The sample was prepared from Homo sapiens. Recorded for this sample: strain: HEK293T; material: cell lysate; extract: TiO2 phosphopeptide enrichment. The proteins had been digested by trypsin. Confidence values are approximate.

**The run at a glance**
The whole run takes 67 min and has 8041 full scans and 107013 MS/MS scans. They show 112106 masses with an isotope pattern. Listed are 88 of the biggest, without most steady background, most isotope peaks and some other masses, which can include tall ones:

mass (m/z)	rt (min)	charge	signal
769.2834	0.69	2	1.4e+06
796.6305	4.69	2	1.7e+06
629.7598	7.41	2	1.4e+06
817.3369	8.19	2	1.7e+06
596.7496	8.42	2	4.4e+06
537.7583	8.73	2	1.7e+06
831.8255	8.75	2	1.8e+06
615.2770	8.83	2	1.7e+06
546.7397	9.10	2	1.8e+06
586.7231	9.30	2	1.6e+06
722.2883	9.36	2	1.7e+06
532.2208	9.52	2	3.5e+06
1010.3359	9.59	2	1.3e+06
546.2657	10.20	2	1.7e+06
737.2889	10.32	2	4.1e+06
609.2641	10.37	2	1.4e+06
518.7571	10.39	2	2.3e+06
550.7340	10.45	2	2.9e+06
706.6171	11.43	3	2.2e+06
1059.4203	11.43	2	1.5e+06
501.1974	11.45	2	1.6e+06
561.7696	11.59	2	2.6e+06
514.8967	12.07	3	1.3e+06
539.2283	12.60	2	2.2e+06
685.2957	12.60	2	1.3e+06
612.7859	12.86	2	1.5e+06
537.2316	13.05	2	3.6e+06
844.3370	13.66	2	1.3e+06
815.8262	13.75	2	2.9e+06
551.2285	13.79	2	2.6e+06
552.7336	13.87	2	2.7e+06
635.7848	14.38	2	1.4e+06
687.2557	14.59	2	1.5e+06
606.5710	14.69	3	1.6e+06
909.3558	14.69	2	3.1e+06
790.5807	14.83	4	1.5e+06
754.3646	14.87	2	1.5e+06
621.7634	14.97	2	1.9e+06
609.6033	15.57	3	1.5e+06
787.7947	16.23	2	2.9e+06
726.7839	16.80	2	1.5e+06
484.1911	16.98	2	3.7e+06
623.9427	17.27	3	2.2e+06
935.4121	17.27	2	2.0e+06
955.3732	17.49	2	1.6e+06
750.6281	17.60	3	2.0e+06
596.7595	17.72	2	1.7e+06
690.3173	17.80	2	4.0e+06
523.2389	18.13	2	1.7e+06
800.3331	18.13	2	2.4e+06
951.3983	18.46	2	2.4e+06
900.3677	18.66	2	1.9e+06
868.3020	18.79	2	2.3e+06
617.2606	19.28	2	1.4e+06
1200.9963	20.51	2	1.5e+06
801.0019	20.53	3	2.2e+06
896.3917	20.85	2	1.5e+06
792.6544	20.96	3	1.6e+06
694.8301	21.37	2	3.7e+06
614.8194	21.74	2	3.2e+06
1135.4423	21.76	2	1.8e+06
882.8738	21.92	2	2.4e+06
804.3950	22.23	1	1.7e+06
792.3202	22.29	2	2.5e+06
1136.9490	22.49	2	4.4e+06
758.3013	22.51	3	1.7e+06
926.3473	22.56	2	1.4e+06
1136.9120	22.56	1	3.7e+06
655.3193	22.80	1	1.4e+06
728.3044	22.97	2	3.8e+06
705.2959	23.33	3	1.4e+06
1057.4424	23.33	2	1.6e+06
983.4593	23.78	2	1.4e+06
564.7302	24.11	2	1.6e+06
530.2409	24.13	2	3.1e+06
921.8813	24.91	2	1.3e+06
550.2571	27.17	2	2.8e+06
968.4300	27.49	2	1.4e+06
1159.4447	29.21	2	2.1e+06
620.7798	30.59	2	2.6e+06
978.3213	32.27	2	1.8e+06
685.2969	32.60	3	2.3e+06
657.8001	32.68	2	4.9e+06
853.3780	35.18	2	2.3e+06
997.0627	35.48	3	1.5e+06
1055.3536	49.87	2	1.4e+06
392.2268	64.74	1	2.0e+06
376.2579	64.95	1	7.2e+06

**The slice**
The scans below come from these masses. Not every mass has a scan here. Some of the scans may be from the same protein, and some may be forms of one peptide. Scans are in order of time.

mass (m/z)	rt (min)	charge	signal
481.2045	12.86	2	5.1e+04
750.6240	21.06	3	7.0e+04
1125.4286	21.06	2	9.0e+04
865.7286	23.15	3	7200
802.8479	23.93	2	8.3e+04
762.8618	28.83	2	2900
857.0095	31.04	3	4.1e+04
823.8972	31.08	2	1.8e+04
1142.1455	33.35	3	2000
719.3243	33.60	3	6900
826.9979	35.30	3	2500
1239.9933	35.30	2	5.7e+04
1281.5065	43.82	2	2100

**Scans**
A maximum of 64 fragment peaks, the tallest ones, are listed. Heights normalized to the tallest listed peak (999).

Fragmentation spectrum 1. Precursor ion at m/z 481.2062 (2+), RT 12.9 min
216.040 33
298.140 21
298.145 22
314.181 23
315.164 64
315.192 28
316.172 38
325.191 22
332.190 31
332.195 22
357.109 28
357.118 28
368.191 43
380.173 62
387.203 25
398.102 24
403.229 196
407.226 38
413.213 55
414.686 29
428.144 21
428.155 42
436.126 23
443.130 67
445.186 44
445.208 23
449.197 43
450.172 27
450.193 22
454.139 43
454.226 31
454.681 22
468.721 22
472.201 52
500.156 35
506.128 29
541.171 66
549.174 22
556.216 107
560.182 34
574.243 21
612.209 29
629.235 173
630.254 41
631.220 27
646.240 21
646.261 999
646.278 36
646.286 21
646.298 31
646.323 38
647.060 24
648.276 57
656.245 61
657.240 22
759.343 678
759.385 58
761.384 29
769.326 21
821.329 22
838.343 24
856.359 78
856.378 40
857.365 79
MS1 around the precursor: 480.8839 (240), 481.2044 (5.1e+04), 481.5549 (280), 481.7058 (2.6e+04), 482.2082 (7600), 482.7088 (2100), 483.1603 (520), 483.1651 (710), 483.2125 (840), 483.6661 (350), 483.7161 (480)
Proposed peptides:
1. DSLY(ph)AQGK (confident, 99%)
Source protein: Large ribosomal subunit protein eL42 (RPL36A, P83881)
Fragment assignments: 332.195 is y3, 403.229 is y4, 646.261 is y5, 759.343 is y6, 380.173 is y6(2+), 314.181 is y3-18, 315.164 is y3-17, 629.235 is y5-17, 414.686 is y7-18(2+), 298.140 is b3-18, 541.171 is b4-18, 612.209 is b5-18, 472.201 is parent-18(2+), 357.118 is internal LY(ph), 428.155 is internal LY(ph)A, 443.130 is internal Y(ph)AQ, 500.156 is internal Y(ph)AQG, 556.216 is internal LY(ph)AQ, 216.040 is Imm-Y(ph)

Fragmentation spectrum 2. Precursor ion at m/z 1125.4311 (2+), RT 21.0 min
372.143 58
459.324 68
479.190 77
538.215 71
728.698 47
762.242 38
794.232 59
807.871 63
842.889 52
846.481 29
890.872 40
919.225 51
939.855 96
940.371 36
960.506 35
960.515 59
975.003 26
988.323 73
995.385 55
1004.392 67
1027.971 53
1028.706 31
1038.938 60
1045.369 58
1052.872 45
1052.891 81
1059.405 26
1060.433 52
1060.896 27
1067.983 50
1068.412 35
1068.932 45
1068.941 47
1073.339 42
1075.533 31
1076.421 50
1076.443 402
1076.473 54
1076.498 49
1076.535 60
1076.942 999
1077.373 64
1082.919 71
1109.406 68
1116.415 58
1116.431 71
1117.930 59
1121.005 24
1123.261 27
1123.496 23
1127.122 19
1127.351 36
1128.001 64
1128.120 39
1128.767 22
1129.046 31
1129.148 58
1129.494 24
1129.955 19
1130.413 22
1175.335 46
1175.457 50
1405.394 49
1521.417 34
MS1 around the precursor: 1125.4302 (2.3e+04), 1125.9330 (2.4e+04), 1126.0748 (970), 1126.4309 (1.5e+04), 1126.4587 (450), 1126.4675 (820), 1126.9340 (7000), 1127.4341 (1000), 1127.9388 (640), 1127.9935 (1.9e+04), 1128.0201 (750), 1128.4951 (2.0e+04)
Proposed peptides:
1. DQQPS(ph)GS(ph)EGEDDDAEAALKK (probable, 90%)
Source protein: THUMP domain-containing protein 1 (THUMPD1, Q9NXG2)
Fragment assignments: 960.506 is y9, 1075.533 is y10, 939.855 is y17(2+), 1175.335 is b10, 1405.394 is b12, 890.872 is y17-98(2+), 995.385 is y18-17(2+), 1059.405 is y19-17(2+), 762.242 is b7-98, 1076.443 is parent-98(2+), 1116.415 is parent-18(2+)

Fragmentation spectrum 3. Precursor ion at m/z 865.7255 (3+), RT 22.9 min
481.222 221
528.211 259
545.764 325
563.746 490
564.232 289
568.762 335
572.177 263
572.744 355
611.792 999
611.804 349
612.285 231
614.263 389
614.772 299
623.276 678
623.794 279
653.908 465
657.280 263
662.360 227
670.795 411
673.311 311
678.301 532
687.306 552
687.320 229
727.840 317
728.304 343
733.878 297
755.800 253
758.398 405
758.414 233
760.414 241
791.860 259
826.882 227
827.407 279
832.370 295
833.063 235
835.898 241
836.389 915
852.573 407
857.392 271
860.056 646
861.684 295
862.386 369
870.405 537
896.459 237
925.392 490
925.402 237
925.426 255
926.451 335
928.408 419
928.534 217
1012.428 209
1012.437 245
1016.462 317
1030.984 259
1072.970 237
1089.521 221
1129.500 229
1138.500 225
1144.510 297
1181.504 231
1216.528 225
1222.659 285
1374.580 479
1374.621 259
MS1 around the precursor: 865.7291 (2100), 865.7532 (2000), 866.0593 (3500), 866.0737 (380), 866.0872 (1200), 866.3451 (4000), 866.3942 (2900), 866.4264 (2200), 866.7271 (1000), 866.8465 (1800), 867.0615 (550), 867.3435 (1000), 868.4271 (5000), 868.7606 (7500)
Proposed peptides:
1. RDGEAQEAASETQPLSS(ph)PPTAASSK (likely, 75%)
2. RDGEAQEAASETQPLS(ph)SPPTAASSK (unlikely, 10%)
Source protein: Calcineurin-binding protein cabin-1 (CABIN1, Q9Y6J0)
Fragment assignments for the leading candidate: 758.398 is y8, 925.402 is y9, 1012.437 is y10, 611.792 is y12(2+), 857.392 is b8, 928.408 is b9, 572.744 is b11(2+), 623.276 is b12(2+), 687.306 is b13(2+), 835.898 is b16(2+), 1181.504 is b23(2+), 563.746 is b11-18(2+), 564.232 is b11-17(2+), 614.263 is b12-18(2+), 678.301 is b13-18(2+), 826.882 is b16-18(2+), 870.405 is b17-98(2+), 1129.500 is b22-17(2+), 1216.528 is b24-17(2+), 833.063 is parent-98(3+), 860.056 is parent-17(3+)

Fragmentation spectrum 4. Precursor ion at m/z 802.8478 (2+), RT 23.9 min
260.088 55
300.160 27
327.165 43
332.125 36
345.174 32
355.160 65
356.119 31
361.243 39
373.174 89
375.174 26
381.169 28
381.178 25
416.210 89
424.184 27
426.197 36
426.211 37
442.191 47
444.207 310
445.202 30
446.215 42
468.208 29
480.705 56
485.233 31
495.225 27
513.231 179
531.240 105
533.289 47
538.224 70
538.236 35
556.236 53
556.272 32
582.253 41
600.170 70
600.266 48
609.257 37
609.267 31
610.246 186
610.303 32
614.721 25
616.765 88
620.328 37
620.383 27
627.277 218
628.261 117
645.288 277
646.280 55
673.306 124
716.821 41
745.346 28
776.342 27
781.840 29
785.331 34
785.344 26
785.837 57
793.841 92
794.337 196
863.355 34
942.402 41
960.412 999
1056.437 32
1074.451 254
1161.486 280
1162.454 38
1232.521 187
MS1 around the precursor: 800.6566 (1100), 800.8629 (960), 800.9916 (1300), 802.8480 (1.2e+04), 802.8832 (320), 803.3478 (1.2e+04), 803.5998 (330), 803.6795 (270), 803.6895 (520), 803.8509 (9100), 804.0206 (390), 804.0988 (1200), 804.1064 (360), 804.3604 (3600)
Proposed peptides:
1. DGSLASNPY(ph)SGDLTK (confident, 99%)
Source protein: Ubiquitin-associated protein 2-like (UBAP2L, Q14157)
Fragment assignments: 361.243 is y3, 533.289 is y5, 620.328 is y6, 863.355 is y7, 960.412 is y8, 480.705 is y8(2+), 1074.451 is y9, 1161.486 is y10, 1232.521 is y11, 616.765 is y11(2+), 673.306 is y12(2+), 716.821 is y13(2+), 745.346 is y14(2+), 260.088 is b3, 373.174 is b4, 444.207 is b5, 531.240 is b6, 645.288 is b7, 942.402 is y8-18, 1056.437 is y9-18, 355.160 is b4-18, 426.197 is b5-18, 513.231 is b6-18, 627.277 is b7-18, 628.261 is b7-17, 793.841 is parent-18(2+), 794.337 is parent-17(2+), 600.170 is internal PY(ph)SGD

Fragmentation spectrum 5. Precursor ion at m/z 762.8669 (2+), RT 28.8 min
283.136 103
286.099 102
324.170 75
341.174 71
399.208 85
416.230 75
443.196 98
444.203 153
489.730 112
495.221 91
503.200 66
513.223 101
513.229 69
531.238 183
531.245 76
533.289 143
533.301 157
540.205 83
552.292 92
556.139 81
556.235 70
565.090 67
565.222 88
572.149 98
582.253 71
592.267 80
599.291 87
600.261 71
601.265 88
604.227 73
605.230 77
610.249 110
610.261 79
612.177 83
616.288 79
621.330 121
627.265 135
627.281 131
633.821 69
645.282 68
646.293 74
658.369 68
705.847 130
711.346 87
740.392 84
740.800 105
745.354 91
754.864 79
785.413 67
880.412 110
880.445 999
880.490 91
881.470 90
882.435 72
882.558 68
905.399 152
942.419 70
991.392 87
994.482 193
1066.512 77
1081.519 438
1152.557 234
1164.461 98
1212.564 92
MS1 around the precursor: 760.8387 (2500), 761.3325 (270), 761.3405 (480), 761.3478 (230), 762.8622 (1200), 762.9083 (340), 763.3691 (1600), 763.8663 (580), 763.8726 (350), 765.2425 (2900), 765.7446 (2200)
Relative to scan 4, this peptide measures about 79.96 Da lighter. Recurring here: that scan's b5, b6, b7 and y5. Moved by the same mass: scan 4's y8 to 880.445, y9 to 994.482, y10 to 1081.519, y11 to 1152.557.
Proposed peptides:
1. DGSLASNPYSGDLTK (confident, 99%)
Source protein: Ubiquitin-associated protein 2-like (UBAP2L, Q14157)
Fragment assignments: 533.289 is y5, 880.445 is y8, 994.482 is y9, 1081.519 is y10, 1152.557 is y11, 444.203 is b5, 531.238 is b6, 645.282 is b7, 905.399 is b9, 1164.461 is b12, 513.229 is b6-18, 627.281 is b7-18

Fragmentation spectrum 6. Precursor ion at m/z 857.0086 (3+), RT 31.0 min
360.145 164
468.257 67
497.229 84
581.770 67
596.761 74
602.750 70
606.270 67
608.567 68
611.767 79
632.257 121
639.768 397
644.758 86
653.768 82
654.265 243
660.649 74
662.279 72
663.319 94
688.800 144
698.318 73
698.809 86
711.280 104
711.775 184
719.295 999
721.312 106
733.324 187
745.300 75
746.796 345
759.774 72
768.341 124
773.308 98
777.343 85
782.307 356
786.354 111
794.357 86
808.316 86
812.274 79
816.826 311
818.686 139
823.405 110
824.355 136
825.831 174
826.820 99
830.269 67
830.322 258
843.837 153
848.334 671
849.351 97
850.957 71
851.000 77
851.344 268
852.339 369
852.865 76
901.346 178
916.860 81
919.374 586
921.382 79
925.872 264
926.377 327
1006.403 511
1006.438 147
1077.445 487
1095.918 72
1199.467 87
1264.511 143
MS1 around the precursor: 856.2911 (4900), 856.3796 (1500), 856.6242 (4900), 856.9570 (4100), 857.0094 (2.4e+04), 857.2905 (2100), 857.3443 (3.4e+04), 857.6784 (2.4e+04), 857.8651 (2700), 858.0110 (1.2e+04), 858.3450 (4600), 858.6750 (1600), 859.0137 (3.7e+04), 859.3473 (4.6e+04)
Proposed peptides:
1. TATC(cam)HSSSS(ph)PPIDAASAEPY(ph)GFR (possible, 60%)
2. TATC(cam)HSSS(ph)SPPIDAASAEPY(ph)GFR (unlikely, 25%)
Source protein: Microtubule-associated protein 1B (MAP1B, P46821)
Fragment assignments for the leading candidate: 719.295 is y5, 360.145 is y5(2+), 848.334 is y6, 919.374 is y7, 1006.403 is y8, 1077.445 is y9, 632.257 is y11(2+), 688.800 is y12(2+), 745.300 is b7, 653.768 is b12(2+), 711.280 is b13(2+), 746.796 is b14(2+), 782.307 is b15(2+), 825.831 is b16(2+), 925.872 is b18(2+), 1095.918 is b20(2+), 830.322 is y6-18, 777.343 is y14-17(2+), 901.346 is b9-98, 644.758 is b12-18(2+), 662.279 is b13-98(2+), 733.324 is b15-98(2+), 773.308 is b15-18(2+), 816.826 is b16-18(2+), 852.339 is b17-18(2+), 916.860 is b18-18(2+), 824.355 is parent-98(3+), 851.000 is parent-18(3+), 851.344 is parent-17(3+), 926.377 is b18(2+) iso1

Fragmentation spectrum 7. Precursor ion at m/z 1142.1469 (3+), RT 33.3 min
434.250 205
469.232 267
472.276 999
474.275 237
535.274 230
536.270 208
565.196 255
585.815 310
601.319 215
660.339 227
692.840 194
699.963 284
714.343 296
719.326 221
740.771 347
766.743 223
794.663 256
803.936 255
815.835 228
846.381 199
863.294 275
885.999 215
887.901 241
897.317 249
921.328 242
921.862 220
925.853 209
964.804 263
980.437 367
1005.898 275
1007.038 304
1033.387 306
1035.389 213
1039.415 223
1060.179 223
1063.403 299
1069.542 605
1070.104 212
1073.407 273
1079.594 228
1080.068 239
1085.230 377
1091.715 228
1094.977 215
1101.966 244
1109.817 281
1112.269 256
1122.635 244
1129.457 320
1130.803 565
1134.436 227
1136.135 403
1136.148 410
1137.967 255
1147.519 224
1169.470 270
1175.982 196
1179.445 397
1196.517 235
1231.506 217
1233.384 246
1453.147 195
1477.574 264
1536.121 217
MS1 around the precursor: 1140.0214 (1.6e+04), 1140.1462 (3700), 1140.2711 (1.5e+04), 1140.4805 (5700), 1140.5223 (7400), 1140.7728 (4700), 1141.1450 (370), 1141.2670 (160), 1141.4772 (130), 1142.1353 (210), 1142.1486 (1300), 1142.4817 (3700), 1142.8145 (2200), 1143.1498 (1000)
Proposed peptides:
1. GPAES(ph)PDEGITTTEGEGEC(cam)EQTPEELEPVEK (probable, 90%)
Source protein: Microtubule-associated protein 1B (MAP1B, P46821)
Fragment assignments: 472.276 is y4, 601.319 is y5, 1069.542 is y9, 535.274 is y9(2+), 714.343 is y12(2+), 980.437 is y17(2+), 1196.517 is y21(2+), 1033.387 is b10, 1134.436 is b11, 1136.135 is parent-18(3+), 469.232 is internal PEEL

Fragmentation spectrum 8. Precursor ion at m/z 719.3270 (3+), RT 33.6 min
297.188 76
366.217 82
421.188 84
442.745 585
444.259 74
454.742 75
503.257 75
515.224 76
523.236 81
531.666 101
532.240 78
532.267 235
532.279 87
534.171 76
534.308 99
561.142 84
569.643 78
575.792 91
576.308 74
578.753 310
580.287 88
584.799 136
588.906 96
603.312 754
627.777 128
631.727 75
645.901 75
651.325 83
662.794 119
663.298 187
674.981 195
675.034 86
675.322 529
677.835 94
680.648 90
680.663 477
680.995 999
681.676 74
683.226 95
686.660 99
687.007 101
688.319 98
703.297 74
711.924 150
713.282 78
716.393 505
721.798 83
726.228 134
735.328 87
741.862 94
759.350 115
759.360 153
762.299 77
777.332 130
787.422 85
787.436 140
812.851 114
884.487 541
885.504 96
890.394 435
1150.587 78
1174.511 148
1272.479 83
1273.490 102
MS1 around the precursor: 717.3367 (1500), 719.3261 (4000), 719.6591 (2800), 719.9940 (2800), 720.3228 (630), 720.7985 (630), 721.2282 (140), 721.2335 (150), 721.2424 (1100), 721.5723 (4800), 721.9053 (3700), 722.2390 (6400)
Proposed peptides:
1. KTDDVEAMS(ph)SQPALALDER (possible, 60%)
2. KTDDVEAMSS(ph)QPALALDER (unlikely, 25%)
Source protein: Microtubule-associated protein 1B (MAP1B, P46821)
Fragment assignments for the leading candidate: 532.267 is y4, 603.312 is y5, 716.393 is y6, 787.436 is y7, 884.487 is y8, 442.745 is y8(2+), 688.319 is b6, 759.350 is b7, 890.394 is b8, 1272.479 is b11, 777.332 is b14(2+), 812.851 is b15(2+), 584.799 is y11-98(2+), 1174.511 is b11-98, 686.660 is parent-98(3+), 1273.490 is b11 iso1

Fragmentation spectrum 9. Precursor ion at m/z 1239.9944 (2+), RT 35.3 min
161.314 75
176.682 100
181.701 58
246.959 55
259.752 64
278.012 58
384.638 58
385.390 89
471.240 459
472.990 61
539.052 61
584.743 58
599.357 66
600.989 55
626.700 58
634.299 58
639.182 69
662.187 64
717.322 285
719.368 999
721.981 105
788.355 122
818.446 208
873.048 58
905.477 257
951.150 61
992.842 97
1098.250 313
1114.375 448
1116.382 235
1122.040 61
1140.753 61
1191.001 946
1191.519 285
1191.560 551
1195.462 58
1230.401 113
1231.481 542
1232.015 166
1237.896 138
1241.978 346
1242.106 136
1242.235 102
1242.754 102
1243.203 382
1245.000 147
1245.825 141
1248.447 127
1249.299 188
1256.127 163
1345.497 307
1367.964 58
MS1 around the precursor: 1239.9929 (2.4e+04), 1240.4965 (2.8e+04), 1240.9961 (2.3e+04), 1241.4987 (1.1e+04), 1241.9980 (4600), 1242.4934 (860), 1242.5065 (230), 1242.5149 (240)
Proposed peptides:
1. PSVFGNDS(ph)DDDDETSVSESLQR (unlikely, 35%)
2. PSVFGNDSDDDDET(ph)SVSESLQR (unlikely, 20%)
Source protein: Nuclear speckle splicing regulatory protein 1 (NSRP1, Q9H0G5), if the peptide is right
Fragment assignments for the leading candidate: 719.368 is y6, 818.446 is y7, 905.477 is y8, 717.322 is b7, 1114.375 is b10, 1191.001 is parent-98(2+), 1231.481 is parent-17(2+)

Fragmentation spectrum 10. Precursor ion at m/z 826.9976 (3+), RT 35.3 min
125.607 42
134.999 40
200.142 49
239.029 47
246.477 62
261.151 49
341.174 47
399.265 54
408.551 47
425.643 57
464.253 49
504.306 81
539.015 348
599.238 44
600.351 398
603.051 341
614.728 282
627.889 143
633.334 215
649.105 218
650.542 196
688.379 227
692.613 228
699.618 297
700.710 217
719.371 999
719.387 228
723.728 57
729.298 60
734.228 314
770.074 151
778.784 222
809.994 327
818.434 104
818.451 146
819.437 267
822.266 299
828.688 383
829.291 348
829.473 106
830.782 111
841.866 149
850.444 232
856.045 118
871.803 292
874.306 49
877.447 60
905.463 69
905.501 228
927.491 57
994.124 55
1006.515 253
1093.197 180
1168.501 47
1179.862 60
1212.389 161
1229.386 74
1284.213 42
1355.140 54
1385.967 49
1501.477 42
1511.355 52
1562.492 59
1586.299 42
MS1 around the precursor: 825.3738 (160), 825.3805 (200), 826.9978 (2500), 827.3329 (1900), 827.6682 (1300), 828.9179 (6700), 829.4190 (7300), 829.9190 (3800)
Proposed peptides:
1. PS(ph)VFGNDSDDDDETSVSESLQR (likely, 70%)
2. PSVFGNDS(ph)DDDDETSVSESLQR (unlikely, 20%)
Source protein: Nuclear speckle splicing regulatory protein 1 (NSRP1, Q9H0G5)
Fragment assignments for the leading candidate: 719.371 is y6, 818.434 is y7, 905.463 is y8, 1006.515 is y9, 841.866 is y15(2+), 1229.386 is b11, 1212.389 is b11-17

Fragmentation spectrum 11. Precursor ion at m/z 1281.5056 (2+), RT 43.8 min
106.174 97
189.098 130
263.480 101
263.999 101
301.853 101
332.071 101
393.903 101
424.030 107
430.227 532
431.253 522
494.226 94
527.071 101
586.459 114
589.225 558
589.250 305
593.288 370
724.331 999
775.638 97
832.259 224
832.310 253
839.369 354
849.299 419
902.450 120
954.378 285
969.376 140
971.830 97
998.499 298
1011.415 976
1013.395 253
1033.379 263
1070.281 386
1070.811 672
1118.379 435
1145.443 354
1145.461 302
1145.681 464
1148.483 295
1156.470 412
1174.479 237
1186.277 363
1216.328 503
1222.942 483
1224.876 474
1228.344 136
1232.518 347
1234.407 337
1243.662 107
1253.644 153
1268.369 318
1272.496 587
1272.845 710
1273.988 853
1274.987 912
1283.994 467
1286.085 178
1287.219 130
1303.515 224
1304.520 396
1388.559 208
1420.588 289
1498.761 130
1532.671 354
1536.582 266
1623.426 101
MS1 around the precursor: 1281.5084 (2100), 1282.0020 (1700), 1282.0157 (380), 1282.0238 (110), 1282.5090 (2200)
Proposed peptides:
1. C(cam)VEEAY(ph)SLLNEYGDDMYGPEK (confident, 98%)
Source protein: THUMP domain-containing protein 1 (THUMPD1, Q9NXG2)
Fragment assignments: 430.227 is y4, 593.288 is y5, 724.331 is y6, 839.369 is y7, 954.378 is y8, 1011.415 is y9, 1174.479 is y10, 1303.515 is y11, 589.225 is b5, 832.259 is b6, 1145.461 is b9, 1388.559 is b11, 1156.470 is y10-18, 1232.518 is parent-98(2+), 1272.496 is parent-18(2+)

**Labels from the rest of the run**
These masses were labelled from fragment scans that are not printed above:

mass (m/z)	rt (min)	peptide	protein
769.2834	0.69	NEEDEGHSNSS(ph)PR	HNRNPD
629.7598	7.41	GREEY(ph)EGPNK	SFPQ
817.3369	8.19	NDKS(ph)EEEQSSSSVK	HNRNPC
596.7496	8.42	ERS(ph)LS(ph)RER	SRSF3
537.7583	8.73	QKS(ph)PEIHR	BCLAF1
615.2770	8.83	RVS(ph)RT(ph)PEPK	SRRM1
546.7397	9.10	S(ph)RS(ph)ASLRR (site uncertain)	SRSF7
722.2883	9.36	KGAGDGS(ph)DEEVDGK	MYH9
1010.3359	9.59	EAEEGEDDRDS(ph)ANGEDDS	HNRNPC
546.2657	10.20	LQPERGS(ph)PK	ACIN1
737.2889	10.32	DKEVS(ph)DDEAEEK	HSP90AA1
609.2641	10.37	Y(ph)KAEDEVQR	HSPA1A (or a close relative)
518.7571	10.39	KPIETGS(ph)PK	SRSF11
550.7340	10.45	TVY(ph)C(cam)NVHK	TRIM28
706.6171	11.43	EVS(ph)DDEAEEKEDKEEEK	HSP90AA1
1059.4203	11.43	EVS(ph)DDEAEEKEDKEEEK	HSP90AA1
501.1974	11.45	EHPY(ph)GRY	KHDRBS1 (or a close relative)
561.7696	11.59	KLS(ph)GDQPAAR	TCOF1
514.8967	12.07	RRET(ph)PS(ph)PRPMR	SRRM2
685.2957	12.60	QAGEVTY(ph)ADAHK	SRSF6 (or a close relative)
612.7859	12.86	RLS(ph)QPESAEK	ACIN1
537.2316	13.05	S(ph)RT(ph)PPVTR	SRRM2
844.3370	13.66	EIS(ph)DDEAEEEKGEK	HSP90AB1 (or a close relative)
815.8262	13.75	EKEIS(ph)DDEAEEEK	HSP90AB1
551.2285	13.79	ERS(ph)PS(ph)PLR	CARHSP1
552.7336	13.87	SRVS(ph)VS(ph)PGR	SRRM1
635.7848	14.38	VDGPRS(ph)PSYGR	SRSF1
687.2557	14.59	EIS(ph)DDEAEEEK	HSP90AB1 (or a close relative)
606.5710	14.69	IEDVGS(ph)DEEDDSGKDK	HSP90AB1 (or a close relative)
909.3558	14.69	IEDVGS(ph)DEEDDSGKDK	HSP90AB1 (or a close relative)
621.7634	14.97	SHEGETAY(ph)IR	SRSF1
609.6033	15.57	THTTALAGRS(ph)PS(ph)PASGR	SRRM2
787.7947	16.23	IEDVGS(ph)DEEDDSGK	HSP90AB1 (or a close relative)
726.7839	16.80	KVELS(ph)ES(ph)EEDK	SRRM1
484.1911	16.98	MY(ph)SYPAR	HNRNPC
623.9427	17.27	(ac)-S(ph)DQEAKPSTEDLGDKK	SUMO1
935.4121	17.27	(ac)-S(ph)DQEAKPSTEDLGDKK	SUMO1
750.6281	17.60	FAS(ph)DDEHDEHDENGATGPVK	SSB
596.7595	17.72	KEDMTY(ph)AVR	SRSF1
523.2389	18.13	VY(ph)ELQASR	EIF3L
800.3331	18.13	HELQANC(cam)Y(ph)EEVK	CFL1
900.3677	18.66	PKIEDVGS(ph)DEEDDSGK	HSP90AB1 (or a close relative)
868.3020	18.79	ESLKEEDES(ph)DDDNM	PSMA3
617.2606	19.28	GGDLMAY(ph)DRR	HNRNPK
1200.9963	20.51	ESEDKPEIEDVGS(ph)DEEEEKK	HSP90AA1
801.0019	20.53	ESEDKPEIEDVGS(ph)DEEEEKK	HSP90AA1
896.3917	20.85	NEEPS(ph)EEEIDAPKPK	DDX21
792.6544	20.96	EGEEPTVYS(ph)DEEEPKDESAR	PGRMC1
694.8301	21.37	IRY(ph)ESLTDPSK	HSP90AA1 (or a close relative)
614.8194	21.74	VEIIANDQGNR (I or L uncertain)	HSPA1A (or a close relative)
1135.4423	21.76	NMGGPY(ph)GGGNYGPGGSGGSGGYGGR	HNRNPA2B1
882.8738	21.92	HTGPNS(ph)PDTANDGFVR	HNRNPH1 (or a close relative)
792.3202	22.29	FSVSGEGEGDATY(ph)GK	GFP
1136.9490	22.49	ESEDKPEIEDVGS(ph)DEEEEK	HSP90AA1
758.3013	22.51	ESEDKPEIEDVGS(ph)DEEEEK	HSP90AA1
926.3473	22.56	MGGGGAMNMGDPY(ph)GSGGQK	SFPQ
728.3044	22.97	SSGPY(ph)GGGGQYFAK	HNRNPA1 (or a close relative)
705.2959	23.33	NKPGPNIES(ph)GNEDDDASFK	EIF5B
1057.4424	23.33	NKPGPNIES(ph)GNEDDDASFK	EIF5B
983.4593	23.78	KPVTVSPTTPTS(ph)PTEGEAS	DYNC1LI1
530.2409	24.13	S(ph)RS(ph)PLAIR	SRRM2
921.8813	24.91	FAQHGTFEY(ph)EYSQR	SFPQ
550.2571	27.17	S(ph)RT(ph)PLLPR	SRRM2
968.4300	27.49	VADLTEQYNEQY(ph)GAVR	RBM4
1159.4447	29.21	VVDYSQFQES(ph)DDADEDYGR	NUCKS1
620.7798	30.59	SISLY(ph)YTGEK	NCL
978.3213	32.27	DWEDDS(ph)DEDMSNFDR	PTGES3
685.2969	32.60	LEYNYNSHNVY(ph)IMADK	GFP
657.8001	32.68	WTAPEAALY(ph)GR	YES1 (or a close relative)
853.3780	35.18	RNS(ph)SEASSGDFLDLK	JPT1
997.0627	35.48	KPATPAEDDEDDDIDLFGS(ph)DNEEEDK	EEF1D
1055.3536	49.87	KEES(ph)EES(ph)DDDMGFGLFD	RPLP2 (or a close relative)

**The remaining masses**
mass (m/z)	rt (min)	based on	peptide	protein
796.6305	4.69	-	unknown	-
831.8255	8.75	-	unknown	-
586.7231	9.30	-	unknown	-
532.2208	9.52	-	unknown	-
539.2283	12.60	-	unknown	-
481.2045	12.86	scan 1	DSLY(ph)AQGK	RPL36A
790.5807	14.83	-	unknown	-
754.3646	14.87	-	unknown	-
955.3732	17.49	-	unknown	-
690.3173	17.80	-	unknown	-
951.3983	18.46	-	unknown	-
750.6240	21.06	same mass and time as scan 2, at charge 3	DQQPS(ph)GS(ph)EGEDDDAEAALKK	THUMPD1
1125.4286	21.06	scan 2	DQQPS(ph)GS(ph)EGEDDDAEAALKK	THUMPD1
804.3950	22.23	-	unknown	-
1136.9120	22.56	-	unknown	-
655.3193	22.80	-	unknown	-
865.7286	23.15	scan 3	RDGEAQEAASETQPLSS(ph)PPTAASSK (site uncertain)	CABIN1
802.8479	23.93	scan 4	DGSLASNPY(ph)SGDLTK	UBAP2L
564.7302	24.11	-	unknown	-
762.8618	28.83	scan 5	DGSLASNPYSGDLTK	UBAP2L
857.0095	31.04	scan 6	TATC(cam)HSSSS(ph)PPIDAASAEPY(ph)GFR (site uncertain)	MAP1B
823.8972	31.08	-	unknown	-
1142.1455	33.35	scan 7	GPAES(ph)PDEGITTTEGEGEC(cam)EQTPEELEPVEK	MAP1B
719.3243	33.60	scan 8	KTDDVEAMS(ph)SQPALALDER (site uncertain)	MAP1B
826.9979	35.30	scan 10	PS(ph)VFGNDSDDDDETSVSESLQR (site uncertain)	NSRP1
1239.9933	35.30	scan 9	PSVFGNDS(ph)DDDDETSVSESLQR (only a guess)	NSRP1, if the peptide is right
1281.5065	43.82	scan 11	C(cam)VEEAY(ph)SLLNEYGDDMYGPEK	THUMPD1
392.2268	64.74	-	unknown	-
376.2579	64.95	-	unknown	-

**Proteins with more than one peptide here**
- Scans 2 and 11: 2 peptides of THUMP domain-containing protein 1 (THUMPD1, Q9NXG2). These scans cover residues 57-77 and 82-101 of its 353 residues.
- Scans 6, 7 and 8: 3 peptides of Microtubule-associated protein 1B (MAP1B, P46821). These scans cover residues 887-917, 1477-1495 and 1811-1833 of its 2468 residues.